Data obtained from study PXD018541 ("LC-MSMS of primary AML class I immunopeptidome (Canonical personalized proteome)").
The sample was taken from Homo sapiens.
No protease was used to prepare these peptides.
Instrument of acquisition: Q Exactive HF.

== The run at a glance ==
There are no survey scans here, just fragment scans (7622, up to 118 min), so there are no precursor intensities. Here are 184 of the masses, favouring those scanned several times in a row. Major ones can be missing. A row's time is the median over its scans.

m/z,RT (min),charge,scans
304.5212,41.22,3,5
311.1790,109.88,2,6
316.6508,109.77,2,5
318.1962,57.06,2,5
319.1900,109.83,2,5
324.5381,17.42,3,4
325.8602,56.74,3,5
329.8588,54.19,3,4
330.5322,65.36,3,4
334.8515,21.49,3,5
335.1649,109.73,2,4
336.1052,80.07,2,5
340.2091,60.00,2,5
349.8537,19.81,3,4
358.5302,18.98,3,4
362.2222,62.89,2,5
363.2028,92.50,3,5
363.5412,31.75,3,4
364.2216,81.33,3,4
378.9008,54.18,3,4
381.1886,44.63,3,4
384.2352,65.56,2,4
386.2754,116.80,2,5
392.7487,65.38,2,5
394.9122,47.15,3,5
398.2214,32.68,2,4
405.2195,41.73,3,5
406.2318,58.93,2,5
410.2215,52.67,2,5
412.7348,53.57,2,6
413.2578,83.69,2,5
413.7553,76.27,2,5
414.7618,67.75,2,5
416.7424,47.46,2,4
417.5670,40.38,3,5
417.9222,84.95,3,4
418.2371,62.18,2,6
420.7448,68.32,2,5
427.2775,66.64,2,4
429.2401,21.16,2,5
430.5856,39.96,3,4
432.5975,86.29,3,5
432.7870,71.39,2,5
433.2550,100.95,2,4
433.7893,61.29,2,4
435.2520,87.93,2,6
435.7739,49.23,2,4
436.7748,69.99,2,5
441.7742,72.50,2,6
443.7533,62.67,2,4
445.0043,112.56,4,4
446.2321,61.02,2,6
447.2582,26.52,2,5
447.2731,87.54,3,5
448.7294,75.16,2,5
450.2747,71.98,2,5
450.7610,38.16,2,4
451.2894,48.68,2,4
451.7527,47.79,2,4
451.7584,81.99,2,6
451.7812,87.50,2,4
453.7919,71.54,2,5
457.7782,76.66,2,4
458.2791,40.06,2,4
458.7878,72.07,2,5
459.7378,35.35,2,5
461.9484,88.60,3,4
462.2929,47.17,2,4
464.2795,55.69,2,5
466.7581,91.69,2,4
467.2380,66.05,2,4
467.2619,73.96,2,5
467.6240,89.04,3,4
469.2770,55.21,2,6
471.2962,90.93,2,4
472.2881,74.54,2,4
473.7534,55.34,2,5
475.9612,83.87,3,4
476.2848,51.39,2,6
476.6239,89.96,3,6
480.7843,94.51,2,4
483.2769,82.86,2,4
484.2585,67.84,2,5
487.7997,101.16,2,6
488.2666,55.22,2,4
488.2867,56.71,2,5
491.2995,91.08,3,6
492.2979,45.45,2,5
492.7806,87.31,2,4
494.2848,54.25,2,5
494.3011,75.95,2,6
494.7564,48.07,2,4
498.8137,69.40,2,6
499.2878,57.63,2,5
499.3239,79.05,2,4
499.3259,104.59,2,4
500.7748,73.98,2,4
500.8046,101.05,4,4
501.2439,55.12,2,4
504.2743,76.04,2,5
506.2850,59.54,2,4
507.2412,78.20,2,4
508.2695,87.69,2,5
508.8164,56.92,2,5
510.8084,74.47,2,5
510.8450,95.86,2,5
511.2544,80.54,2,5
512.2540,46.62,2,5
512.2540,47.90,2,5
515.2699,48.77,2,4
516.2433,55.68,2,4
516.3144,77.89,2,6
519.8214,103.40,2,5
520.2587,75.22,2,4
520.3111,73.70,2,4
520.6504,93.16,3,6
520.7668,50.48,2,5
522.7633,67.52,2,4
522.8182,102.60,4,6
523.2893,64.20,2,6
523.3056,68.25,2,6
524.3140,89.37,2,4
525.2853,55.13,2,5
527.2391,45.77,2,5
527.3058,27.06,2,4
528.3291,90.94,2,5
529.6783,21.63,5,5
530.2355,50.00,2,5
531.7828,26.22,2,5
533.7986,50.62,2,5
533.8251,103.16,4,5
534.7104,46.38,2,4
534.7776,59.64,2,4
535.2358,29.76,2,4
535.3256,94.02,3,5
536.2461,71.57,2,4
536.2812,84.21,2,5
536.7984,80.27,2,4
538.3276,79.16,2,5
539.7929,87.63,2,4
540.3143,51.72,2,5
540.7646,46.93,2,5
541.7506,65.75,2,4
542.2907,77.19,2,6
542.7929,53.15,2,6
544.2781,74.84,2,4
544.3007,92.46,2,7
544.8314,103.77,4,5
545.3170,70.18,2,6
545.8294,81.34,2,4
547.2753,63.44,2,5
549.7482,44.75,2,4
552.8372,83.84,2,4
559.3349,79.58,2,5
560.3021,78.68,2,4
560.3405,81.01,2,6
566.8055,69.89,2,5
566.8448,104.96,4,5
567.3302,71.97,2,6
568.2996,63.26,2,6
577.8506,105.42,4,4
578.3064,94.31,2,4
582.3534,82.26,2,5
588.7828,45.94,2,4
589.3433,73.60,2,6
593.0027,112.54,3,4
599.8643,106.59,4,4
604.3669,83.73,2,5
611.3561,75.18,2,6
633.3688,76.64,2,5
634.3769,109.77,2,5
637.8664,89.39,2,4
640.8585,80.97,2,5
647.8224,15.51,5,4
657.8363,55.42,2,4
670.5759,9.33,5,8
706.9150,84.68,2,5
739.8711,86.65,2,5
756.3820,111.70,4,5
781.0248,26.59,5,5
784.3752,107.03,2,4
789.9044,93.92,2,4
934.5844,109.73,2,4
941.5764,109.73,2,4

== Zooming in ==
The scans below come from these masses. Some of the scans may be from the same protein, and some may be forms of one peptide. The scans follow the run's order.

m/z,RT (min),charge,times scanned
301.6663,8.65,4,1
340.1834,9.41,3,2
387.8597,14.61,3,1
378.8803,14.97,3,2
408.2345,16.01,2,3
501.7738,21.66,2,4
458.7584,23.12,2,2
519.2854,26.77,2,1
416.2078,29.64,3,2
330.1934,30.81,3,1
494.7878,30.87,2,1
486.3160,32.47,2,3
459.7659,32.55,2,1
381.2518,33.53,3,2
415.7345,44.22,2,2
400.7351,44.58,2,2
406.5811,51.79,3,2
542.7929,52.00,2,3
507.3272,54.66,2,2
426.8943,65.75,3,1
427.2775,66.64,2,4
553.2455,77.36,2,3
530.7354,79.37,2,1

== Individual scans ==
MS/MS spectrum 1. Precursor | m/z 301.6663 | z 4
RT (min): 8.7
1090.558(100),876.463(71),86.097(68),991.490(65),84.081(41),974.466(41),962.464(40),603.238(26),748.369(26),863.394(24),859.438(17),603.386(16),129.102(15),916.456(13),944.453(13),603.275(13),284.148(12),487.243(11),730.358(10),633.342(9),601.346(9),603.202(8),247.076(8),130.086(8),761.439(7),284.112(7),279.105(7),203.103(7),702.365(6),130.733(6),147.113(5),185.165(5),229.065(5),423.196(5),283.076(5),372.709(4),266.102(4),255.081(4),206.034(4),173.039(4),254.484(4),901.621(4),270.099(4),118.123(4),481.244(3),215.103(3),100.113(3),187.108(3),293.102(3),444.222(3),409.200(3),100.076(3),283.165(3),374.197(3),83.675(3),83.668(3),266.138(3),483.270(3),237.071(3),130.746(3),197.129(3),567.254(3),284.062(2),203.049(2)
Ranking: {"IVDDRGRSTGK": 0.95}
Peak annotations: 147.113 y1, 761.439 y7, 254.484 y7^3+, 876.463 y8, 991.490 y9, 1090.558 y10, 129.102 y1-H2O, 130.086 y1-NH3, 187.108 y2-NH3, 372.709 y7-NH3^2+, 859.438 y8-NH3, 974.466 y9-NH3, 487.243 y9-H2O^2+, 185.165 a2, 215.103 internal VD, 84.081 imm K-NH3, 86.097 imm L/I

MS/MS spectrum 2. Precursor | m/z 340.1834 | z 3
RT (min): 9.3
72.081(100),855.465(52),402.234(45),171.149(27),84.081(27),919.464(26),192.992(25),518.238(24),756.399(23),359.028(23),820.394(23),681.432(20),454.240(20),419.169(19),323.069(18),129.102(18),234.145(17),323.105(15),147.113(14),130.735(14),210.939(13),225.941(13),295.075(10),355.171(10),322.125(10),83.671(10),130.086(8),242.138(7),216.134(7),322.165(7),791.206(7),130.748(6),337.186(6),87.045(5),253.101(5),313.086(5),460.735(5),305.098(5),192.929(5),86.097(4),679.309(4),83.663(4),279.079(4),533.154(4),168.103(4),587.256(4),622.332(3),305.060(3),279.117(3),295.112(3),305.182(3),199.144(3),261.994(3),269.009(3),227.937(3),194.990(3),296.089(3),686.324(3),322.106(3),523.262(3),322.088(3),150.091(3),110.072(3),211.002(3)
Ranking: {"VVM(ox)RDPASK": 0.99}
Peak annotations: 147.113 y1, 234.145 y2, 305.182 y3, 402.234 y4, 337.186 y6^2+, 820.394 y7, 919.464 y8, 199.144 b2, 129.102 y1-H2O, 130.086 y1-NH3, 216.134 y2-H2O, 756.399 y7-CH4SO, 855.465 y8-CH4SO, 171.149 a2, 419.169 internal M(ox)RD, 518.238 internal VM(ox)RD, 72.081 imm V, 84.081 imm K-NH3

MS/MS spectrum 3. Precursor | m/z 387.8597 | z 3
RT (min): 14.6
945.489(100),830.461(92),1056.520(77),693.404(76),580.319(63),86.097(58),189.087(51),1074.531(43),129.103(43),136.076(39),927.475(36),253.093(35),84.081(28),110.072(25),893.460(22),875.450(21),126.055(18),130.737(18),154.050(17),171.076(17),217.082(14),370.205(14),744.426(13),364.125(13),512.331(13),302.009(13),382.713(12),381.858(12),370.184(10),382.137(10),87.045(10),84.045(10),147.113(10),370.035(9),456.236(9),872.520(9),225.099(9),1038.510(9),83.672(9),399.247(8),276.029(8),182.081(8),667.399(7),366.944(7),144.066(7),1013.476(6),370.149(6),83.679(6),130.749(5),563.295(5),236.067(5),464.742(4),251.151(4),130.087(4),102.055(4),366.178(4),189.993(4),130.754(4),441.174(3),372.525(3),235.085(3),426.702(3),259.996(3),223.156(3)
Ranking: {"SEDHINRKY": 0.99}
Peak annotations: 182.081 y1, 580.319 y4, 693.404 y5, 830.461 y6, 945.489 y7, 1074.531 y8, 217.082 b2, 235.085 b4^2+, 426.702 b7^2+, 563.295 y4-NH3, 927.475 y7-H2O, 1056.520 y8-H2O, 189.087 a2, 381.858 parent-H2O^3+, 223.156 internal HI-CO, 225.099 internal DH-CO, 251.151 internal HI, 253.093 internal DH, 364.125 internal EDH-H2O, 366.178 internal DHI, 382.137 internal EDH, 399.247 internal NRK, 512.331 internal INRK, 84.045 imm E-H2O, 84.081 imm K-NH3, 86.097 imm L/I, 102.055 imm E, 110.072 imm H, 136.076 imm Y

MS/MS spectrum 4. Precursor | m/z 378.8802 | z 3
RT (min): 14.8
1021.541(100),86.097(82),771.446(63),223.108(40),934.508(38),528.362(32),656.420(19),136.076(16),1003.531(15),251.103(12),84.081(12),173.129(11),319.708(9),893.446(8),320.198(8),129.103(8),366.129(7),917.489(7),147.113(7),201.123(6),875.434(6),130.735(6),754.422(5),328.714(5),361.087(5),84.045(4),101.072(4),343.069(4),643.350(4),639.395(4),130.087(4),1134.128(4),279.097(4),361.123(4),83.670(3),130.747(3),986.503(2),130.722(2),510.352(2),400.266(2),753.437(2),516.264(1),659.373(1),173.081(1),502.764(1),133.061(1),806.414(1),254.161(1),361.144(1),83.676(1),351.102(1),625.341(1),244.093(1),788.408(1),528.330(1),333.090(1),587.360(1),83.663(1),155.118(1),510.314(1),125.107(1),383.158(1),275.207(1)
Ranking: {"LSYDQPRKK": 0.99}
Peak annotations: 147.113 y1, 275.207 y2, 528.362 y4, 656.420 y5, 328.714 y5^2+, 771.446 y6, 934.508 y7, 1021.541 y8, 201.123 b2, 129.103 y1-H2O, 130.087 y1-NH3, 510.352 y4-H2O, 639.395 y5-NH3, 320.198 y5-NH3^2+, 753.437 y6-H2O, 754.422 y6-NH3, 917.489 y7-NH3, 1003.531 y8-H2O, 502.764 y8-NH3^2+, 173.129 a2, 223.108 internal SY-CO, 244.093 internal DQ, 251.103 internal SY, 254.161 internal PR, 279.097 internal YD, 366.129 internal SYD, 510.314 internal QPRK, 84.045 imm Q-NH3, 84.081 imm K-NH3, 86.097 imm L/I, 101.072 imm Q, 136.076 imm Y

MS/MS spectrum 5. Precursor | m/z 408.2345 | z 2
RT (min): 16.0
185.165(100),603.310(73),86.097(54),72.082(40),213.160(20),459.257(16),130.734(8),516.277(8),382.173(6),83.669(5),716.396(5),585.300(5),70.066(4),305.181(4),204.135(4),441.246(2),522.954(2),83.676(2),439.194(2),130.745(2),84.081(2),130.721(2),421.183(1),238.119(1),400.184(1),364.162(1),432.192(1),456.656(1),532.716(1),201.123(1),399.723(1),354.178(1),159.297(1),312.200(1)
Ranking: {"VISGPGTGK": 0.99}
Peak annotations: 204.135 y2, 305.181 y3, 459.257 y5, 516.277 y6, 603.310 y7, 716.396 y8, 213.160 b2, 441.246 y5-H2O, 585.300 y7-H2O, 185.165 a2, 399.723 parent-NH3^2+, 201.123 internal IS, 70.066 imm P, 72.082 imm V, 84.081 imm K-NH3, 86.097 imm L/I

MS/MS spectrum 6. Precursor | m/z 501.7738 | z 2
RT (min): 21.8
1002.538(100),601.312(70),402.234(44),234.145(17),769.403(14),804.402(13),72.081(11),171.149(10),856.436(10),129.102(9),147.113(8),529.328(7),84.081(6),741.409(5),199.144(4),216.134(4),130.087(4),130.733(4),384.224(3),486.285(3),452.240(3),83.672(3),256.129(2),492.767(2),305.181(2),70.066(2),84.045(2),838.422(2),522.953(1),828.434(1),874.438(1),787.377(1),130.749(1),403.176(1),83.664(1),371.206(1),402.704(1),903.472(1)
Compared with scan 2, the neutral mass is about 16.00 Da lighter. Recurring here: scan 2's b2, y1, y2, y3 and y4. Shifted by that mass: that scan's y7 to 804.402, y8 to 903.472.
Ranking: {"VVMRDPASK": 0.99}
Peak annotations: 147.113 y1, 234.145 y2, 305.181 y3, 402.234 y4, 804.402 y7, 402.704 y7^2+, 903.472 y8, 452.240 y8^2+, 199.144 b2, 486.285 b4, 601.312 b5, 769.403 b7, 856.436 b8, 129.102 y1-H2O, 130.087 y1-NH3, 216.134 y2-H2O, 384.224 y4-H2O, 787.377 y7-NH3, 838.422 b8-H2O, 171.149 a2, 741.409 a7, 828.434 a8, 492.767 parent-H2O^2+, 1002.538 parent, 256.129 internal PAS, 403.176 internal MRD, 70.066 imm P, 72.081 imm V, 84.081 imm K-NH3

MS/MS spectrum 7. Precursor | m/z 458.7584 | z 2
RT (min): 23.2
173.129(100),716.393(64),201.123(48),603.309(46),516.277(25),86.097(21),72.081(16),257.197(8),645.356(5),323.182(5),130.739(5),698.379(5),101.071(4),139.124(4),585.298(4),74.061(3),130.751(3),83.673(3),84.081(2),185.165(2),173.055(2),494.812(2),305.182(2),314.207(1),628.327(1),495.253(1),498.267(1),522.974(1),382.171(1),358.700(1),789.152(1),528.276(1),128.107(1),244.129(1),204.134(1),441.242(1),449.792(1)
Compared with scan 5, the neutral mass is about 101.05 Da heavier. Shared peaks include that scan's y2, y3, y6, y7 and y8. Shifted by that mass: that scan's b2 to 314.207 (b3 here).
Ranking: {"TVISGPGTGK": 0.99}
Peak annotations: 204.134 y2, 305.182 y3, 516.277 y6, 603.309 y7, 716.393 y8, 358.700 y8^2+, 201.123 b2, 314.207 b3, 441.242 y5-H2O, 498.267 y6-H2O, 585.298 y7-H2O, 698.379 y8-H2O, 74.061 a1, 173.129 a2, 72.081 imm V, 84.081 imm K-NH3, 86.097 imm L/I

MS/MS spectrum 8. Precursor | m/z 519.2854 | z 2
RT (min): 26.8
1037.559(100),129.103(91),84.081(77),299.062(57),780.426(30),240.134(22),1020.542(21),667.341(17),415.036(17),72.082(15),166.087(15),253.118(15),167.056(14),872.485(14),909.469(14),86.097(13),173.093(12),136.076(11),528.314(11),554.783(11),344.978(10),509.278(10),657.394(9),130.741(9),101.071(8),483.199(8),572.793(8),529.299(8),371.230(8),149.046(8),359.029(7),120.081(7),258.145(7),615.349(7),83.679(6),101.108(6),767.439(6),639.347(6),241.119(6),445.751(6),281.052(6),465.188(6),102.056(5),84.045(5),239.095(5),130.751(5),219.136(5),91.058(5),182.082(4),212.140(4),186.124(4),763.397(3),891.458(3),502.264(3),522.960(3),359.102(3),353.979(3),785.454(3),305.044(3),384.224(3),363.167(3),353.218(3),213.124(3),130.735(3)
Ranking: {"KEIGTKQSF": 0.99}
Peak annotations: 166.087 y1, 253.118 y2, 667.341 y6, 780.426 y7, 909.469 y8, 258.145 b2, 371.230 b3, 529.299 b5, 657.394 b6, 785.454 b7, 872.485 b8, 363.167 y3-H2O, 763.397 y7-NH3, 891.458 y8-H2O, 240.134 b2-H2O, 241.119 b2-NH3, 353.218 b3-H2O, 767.439 b7-H2O, 384.224 b7-H2O^2+, 101.108 a1, 1037.559 parent, 84.045 imm E-H2O, 84.081 imm K-NH3, 86.097 imm L/I, 101.071 imm Q, 102.056 imm E, 120.081 imm F

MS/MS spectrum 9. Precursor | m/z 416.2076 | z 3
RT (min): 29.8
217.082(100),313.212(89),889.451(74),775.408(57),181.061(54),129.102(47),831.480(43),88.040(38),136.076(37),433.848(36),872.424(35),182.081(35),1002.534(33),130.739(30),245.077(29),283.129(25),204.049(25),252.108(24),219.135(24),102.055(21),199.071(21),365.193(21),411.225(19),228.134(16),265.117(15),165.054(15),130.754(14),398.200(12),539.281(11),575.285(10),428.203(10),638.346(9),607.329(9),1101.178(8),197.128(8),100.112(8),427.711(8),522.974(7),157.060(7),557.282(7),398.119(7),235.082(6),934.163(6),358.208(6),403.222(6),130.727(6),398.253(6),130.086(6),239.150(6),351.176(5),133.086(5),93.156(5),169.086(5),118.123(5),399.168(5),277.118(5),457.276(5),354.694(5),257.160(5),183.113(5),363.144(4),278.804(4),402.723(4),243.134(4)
Ranking: {"DEINHVQKTY": 0.99}
Peak annotations: 182.081 y1, 283.129 y2, 411.225 y3, 539.281 y4, 638.346 y5, 775.408 y6, 889.451 y7, 1002.534 y8, 245.077 b2, 265.117 y2-H2O, 872.424 y7-NH3, 557.282 y9-H2O^2+, 88.040 a1, 217.082 a2, 228.134 internal IN, 243.134 internal EI, 252.108 internal NH, 257.160 internal QK, 351.176 internal NHV, 358.208 internal QKT, 365.193 internal INH, 457.276 internal VQKT, 102.055 imm E, 136.076 imm Y

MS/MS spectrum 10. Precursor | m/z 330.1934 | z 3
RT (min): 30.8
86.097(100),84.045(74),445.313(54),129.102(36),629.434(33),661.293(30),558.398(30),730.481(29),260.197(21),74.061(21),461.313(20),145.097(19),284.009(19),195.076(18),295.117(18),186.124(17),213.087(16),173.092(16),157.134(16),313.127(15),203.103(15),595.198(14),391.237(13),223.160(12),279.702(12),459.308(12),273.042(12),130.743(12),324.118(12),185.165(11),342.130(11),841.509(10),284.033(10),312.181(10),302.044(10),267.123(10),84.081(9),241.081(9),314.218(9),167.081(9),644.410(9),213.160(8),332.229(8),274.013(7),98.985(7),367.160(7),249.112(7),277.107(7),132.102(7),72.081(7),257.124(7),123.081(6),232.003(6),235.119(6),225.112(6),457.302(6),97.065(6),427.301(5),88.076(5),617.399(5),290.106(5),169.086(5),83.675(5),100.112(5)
Ranking: {"EETAIGKKI": 0.99}
Peak annotations: 132.102 y1, 260.197 y2, 445.313 y4, 223.160 y4^2+, 558.398 y5, 279.702 y5^2+, 629.434 y6, 730.481 y7, 427.301 y4-H2O, 841.509 y8-H2O, 241.081 b2-H2O, 342.130 b3-H2O, 314.218 internal GKK, 74.061 imm T, 84.045 imm E-H2O, 84.081 imm K-NH3, 86.097 imm L/I

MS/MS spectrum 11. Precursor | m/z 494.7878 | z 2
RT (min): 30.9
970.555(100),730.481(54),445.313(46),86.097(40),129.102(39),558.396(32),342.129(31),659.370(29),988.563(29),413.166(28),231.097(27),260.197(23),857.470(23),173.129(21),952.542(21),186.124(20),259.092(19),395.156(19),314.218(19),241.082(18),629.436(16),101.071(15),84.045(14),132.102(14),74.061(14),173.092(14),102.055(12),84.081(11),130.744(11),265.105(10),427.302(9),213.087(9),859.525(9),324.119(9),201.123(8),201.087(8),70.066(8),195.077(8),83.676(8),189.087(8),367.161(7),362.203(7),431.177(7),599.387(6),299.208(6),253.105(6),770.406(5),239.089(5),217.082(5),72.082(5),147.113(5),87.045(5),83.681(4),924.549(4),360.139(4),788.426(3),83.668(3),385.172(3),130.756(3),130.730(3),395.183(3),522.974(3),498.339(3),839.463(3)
The same neutral mass as scan 10, in a different charge state and at about the same time. The peaks in common include scan 10's y1, y2, y4, y5, y6 and y7.
Ranking: {"EETAIGKKI": 0.98}
Peak annotations: 132.102 y1, 260.197 y2, 445.313 y4, 558.396 y5, 629.436 y6, 730.481 y7, 859.525 y8, 259.092 b2, 360.139 b3, 431.177 b4, 857.470 b8, 427.302 y4-H2O, 241.082 b2-H2O, 342.129 b3-H2O, 413.166 b4-H2O, 839.463 b8-H2O, 102.055 a1, 231.097 a2, 988.563 parent, 173.092 internal TA, 186.124 internal GK, 299.208 internal IGK, 314.218 internal GKK, 74.061 imm T, 84.045 imm E-H2O, 84.081 imm K-NH3, 86.097 imm L/I

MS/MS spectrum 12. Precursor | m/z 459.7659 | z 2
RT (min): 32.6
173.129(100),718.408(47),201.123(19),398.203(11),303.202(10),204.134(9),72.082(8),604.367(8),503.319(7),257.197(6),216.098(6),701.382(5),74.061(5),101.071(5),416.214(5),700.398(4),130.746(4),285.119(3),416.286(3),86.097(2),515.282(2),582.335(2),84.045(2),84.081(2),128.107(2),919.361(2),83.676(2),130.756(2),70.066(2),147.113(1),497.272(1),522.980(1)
Ranking: {"TVNTSLVGK": 0.99}
Peak annotations: 147.113 y1, 204.134 y2, 303.202 y3, 416.286 y4, 503.319 y5, 604.367 y6, 718.408 y7, 201.123 b2, 416.214 b4, 700.398 y7-H2O, 701.382 y7-NH3, 398.203 b4-H2O, 74.061 a1, 173.129 a2, 216.098 internal NT, 72.082 imm V, 84.081 imm K-NH3, 86.097 imm L/I

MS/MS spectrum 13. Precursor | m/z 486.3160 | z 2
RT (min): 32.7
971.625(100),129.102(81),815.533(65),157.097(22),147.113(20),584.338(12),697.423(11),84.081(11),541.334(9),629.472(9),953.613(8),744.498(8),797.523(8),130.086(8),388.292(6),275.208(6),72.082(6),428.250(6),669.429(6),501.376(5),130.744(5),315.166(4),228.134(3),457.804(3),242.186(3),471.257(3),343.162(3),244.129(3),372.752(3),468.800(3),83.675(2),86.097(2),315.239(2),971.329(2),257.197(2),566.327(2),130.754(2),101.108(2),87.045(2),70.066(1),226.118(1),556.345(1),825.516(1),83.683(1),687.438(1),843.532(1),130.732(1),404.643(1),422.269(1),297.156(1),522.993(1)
Ranking: {"GVADKILKK": 0.99}
Peak annotations: 147.113 y1, 275.208 y2, 388.292 y3, 501.376 y4, 629.472 y5, 315.239 y5^2+, 744.498 y6, 372.752 y6^2+, 815.533 y7, 457.804 y8^2+, 157.097 b2, 228.134 b3, 343.162 b4, 471.257 b5, 584.338 b6, 697.423 b7, 825.516 b8, 130.086 y1-NH3, 257.197 y2-H2O, 797.523 y7-H2O, 566.327 b6-H2O, 129.102 a2, 315.166 a4, 556.345 a6, 669.429 a7, 971.625 parent, 242.186 internal KI, 244.129 internal DK, 428.250 internal ADKI, 72.082 imm V, 84.081 imm K-NH3, 86.097 imm L/I, 101.108 imm K

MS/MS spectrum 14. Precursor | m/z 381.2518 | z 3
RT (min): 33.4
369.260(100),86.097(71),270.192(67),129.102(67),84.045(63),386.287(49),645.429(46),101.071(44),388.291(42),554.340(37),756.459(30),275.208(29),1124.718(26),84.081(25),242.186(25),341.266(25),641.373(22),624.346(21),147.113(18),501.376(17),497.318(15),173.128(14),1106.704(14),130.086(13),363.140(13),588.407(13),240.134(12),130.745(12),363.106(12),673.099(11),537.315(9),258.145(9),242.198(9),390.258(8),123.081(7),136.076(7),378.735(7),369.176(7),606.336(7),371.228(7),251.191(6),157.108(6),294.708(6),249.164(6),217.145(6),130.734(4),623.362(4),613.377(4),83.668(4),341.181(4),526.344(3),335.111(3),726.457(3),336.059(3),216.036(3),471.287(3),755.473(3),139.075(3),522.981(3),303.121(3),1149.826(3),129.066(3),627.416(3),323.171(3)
Ranking: {"RLVQGSILKK": 0.99}
Peak annotations: 147.113 y1, 275.208 y2, 388.291 y3, 501.376 y4, 251.191 y4^2+, 588.407 y5, 294.708 y5^2+, 645.429 y6, 270.192 b2, 369.260 b3, 497.318 b4, 249.164 b4^2+, 554.340 b5, 641.373 b6, 129.102 y1-H2O, 130.086 y1-NH3, 627.416 y6-H2O, 755.473 y7-H2O, 756.459 y7-NH3, 378.735 y7-NH3^2+, 537.315 b5-NH3, 623.362 b6-H2O, 624.346 b6-NH3, 242.198 a2, 341.266 a3, 526.344 a5, 613.377 a6, 240.134 internal GSI-H2O, 242.186 internal LK, 258.145 internal GSI, 371.228 internal GSIL, 84.045 imm Q-NH3, 84.081 imm K-NH3, 86.097 imm L/I, 101.071 imm Q

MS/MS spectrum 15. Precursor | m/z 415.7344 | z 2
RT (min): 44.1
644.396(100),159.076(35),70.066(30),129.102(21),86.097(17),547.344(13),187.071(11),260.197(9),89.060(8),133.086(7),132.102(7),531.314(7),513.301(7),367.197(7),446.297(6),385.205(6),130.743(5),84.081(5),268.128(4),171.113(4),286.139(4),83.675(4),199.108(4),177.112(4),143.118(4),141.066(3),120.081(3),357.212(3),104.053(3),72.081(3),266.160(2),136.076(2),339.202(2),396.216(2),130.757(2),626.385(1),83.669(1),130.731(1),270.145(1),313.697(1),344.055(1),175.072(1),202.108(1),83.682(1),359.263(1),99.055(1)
Ranking: {"DAPTSVKI": 0.95}
Peak annotations: 132.102 y1, 260.197 y2, 359.263 y3, 446.297 y4, 547.344 y5, 644.396 y6, 187.071 b2, 626.385 y6-H2O, 313.697 y6-H2O^2+, 159.076 a2, 171.113 internal PT-CO, 199.108 internal PT, 268.128 internal PTS-H2O, 270.145 internal APT, 286.139 internal PTS, 385.205 internal PTSV, 513.301 internal PTSVK, 70.066 imm P, 72.081 imm V, 84.081 imm K-NH3, 86.097 imm L/I

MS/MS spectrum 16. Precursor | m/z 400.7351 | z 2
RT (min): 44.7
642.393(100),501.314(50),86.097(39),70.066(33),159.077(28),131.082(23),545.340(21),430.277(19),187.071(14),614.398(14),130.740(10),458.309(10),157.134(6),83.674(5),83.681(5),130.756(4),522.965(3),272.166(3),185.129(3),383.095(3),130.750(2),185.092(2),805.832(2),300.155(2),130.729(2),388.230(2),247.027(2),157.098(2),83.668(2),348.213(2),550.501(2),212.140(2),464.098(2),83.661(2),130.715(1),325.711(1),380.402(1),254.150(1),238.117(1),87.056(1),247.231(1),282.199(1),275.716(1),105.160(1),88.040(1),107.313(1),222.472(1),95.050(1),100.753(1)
Ranking: unidentified

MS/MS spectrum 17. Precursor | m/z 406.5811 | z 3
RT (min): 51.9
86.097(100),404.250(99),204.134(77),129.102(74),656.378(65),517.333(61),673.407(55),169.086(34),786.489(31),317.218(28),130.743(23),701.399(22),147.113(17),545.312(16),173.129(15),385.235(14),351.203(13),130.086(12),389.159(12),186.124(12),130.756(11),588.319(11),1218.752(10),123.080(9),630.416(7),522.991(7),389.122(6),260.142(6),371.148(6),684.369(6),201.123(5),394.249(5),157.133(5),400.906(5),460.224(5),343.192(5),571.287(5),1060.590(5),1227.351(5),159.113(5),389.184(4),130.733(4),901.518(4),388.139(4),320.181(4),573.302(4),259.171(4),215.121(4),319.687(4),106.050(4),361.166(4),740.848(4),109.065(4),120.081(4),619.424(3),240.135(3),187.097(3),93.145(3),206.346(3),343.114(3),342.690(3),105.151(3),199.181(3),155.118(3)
Ranking: {"KMKEALLSIGK": 0.99}
Peak annotations: 147.113 y1, 204.134 y2, 317.218 y3, 159.113 y3^2+, 404.250 y4, 517.333 y5, 259.171 y5^2+, 630.416 y6, 260.142 b2, 588.319 b5, 701.399 b6, 351.203 b6^2+, 901.518 b8, 129.102 y1-H2O, 130.086 y1-NH3, 186.124 y2-H2O, 571.287 b5-NH3, 684.369 b6-NH3, 342.690 b6-NH3^2+, 673.407 a6, 400.906 parent-NH3^3+, 173.129 internal LS-CO, 201.123 internal LS, 389.184 internal MKE, 460.224 internal MKEA, 86.097 imm L/I

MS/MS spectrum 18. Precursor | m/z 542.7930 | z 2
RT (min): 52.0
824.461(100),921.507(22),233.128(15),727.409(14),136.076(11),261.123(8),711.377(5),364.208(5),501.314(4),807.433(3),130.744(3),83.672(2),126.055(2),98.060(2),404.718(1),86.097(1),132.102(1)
Ranking: {"YPPPEVRNI": 0.99}
Peak annotations: 132.102 y1, 501.314 y4, 727.409 y6, 364.208 y6^2+, 824.461 y7, 921.507 y8, 261.123 b2, 807.433 y7-NH3, 233.128 a2, 86.097 imm L/I, 136.076 imm Y

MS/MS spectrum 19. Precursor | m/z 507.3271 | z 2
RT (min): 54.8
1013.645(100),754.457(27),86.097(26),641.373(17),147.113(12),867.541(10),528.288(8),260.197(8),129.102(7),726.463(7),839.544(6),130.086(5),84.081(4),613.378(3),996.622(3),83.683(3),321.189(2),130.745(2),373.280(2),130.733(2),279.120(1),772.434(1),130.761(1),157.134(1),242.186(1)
Ranking: unidentified

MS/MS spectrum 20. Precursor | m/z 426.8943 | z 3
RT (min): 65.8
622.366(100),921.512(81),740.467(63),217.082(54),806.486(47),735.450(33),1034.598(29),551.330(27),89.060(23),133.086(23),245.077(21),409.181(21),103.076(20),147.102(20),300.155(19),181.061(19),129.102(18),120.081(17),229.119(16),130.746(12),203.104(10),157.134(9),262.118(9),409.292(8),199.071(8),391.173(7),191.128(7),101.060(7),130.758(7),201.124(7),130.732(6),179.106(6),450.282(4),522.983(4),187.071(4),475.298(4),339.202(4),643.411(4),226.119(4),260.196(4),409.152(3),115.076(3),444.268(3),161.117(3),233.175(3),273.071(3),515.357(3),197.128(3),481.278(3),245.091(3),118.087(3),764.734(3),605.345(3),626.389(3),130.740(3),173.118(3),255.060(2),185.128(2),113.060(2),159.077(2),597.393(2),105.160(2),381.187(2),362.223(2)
Ranking: {"DEIDAIATKRF": 0.99}
Peak annotations: 450.282 y3, 551.330 y4, 622.366 y5, 735.450 y6, 806.486 y7, 921.512 y8, 1034.598 y9, 245.077 b2, 605.345 y5-NH3, 217.082 a2, 157.134 internal AI-CO, 159.077 internal DA-CO, 185.128 internal AI, 187.071 internal DA, 201.124 internal ID-CO, 229.119 internal ID, 300.155 internal IDA, 120.081 imm F

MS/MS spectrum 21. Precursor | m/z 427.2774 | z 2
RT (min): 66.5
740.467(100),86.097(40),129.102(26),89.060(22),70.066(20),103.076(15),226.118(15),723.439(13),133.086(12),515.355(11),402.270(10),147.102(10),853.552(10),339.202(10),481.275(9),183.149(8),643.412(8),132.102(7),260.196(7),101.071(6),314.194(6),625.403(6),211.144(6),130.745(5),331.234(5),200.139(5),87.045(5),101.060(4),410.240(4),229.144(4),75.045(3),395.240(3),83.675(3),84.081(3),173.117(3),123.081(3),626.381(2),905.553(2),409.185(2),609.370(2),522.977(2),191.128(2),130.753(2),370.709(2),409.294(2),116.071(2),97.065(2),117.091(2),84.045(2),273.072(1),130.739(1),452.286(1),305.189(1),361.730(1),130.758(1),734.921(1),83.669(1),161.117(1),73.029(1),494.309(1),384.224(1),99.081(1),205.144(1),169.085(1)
Ranking: {"LPQIAAKI": 0.99}
Peak annotations: 132.102 y1, 260.196 y2, 331.234 y3, 402.270 y4, 515.355 y5, 643.412 y6, 740.467 y7, 211.144 b2, 339.202 b3, 452.286 b4, 361.730 b7^2+, 626.381 y6-NH3, 723.439 y7-NH3, 183.149 a2, 853.552 parent, 200.139 internal AK, 226.118 internal PQ, 384.224 internal QIAA, 410.240 internal PQIA, 481.275 internal PQIAA, 609.370 internal PQIAAK, 70.066 imm P, 84.045 imm Q-NH3, 84.081 imm K-NH3, 86.097 imm L/I, 101.071 imm Q

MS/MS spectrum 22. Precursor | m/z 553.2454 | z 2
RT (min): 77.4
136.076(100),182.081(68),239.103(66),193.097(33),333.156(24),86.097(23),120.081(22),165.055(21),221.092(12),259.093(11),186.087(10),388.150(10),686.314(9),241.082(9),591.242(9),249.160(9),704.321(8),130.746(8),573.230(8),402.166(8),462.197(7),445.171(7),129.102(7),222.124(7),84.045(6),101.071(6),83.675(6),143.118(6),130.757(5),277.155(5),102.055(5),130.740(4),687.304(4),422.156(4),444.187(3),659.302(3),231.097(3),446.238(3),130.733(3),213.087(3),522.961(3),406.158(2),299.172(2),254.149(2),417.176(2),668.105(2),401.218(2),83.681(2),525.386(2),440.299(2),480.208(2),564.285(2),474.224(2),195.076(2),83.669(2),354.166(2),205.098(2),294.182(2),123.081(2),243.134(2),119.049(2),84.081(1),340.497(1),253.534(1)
Ranking: {"EEFGQLYGY": 0.99}
Peak annotations: 182.081 y1, 239.103 y2, 402.166 y3, 259.093 b2, 406.158 b3, 591.242 b5, 704.321 b6, 221.092 y2-H2O, 241.082 b2-H2O, 388.150 b3-H2O, 445.171 b4-H2O, 573.230 b5-H2O, 686.314 b6-H2O, 687.304 b6-NH3, 102.055 a1, 231.097 a2, 186.087 internal GQ, 205.098 internal FG, 249.160 internal LY-CO, 277.155 internal LY, 299.172 internal GQL, 333.156 internal FGQ, 446.238 internal FGQL, 462.197 internal EFGQ, 84.045 imm E-H2O, 86.097 imm L/I, 101.071 imm Q, 120.081 imm F, 136.076 imm Y

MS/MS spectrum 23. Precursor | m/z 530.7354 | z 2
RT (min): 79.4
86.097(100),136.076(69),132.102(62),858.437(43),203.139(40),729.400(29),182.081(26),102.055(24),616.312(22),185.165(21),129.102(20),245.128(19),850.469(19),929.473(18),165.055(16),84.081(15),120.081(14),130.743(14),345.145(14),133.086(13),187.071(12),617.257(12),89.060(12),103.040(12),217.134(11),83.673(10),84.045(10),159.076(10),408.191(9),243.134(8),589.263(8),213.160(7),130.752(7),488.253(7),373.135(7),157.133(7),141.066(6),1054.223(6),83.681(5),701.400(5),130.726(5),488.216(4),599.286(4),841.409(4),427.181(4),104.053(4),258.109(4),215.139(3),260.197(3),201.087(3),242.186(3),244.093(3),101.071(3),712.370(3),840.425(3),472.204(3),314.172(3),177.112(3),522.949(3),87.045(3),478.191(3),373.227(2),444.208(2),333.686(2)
Ranking: {"GEADVPFYY": 0.99}
Peak annotations: 182.081 y1, 345.145 y2, 589.263 y4, 187.071 b2, 258.109 b3, 373.135 b4, 472.204 b5, 159.076 a2, 444.208 a5, 84.045 imm E-H2O, 102.055 imm E, 120.081 imm F, 136.076 imm Y
Probable co-eluting peptide: KLMDQLEAL, 2+, precursor 530.79. Ions: 132.102 y1, 203.139 y2, 242.186 b2, 373.227 b3, 488.253 b4, 616.312 b5, 729.400 b6, 858.437 b7, 929.473 b8

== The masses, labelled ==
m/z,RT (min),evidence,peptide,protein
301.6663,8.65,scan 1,IVDDRGRSTGK,SFPQ
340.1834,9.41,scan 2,VVM(ox)RDPASK,HNRNPA2B1
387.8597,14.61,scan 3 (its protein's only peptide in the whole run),SEDHINRKY,PLEKHA5 (rests on one peptide)
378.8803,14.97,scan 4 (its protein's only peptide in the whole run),LSYDQPRKK,ELOA (rests on one peptide)
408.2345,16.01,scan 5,VISGPGTGK,HSH2D
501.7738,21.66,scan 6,VVMRDPASK,HNRNPA2B1
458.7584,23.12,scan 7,TVISGPGTGK,HSH2D
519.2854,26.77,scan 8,KEIGTKQSF,PARP4
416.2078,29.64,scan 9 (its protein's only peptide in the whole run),DEINHVQKTY,KAT8 (rests on one peptide)
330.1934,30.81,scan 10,EETAIGKKI,SF3A1
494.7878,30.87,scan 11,EETAIGKKI,SF3A1
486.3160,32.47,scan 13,GVADKILKK,NMI
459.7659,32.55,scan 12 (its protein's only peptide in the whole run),TVNTSLVGK,CCDC66 (rests on one peptide)
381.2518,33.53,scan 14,RLVQGSILKK,PCNA
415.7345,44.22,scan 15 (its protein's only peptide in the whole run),DAPTSVKI,EBAG9 (rests on one peptide)
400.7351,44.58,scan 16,unlabelled,-
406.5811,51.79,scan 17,KMKEALLSIGK,FAM136A
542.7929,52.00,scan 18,YPPPEVRNI,SF3A1
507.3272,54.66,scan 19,unlabelled,-
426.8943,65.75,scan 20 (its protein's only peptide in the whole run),DEIDAIATKRF,PSMC4 (rests on one peptide)
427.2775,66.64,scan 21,LPQIAAKI,FLOT2
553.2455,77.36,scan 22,EEFGQLYGY,CTSW
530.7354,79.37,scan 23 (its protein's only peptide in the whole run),GEADVPFYY,YME1L1 (rests on one peptide)

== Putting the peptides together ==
- Scans 5 and 7: 2 peptides of Hematopoietic SH2 domain-containing protein (HSH2D, Q96JZ2). These scans cover residues 240-249 of its 352 residues.
- Scans 10, 11 and 18: 2 peptides of Splicing factor 3A subunit 1 (SF3A1, Q15459). These scans cover residues 44-52 and 480-488 of its 793 residues.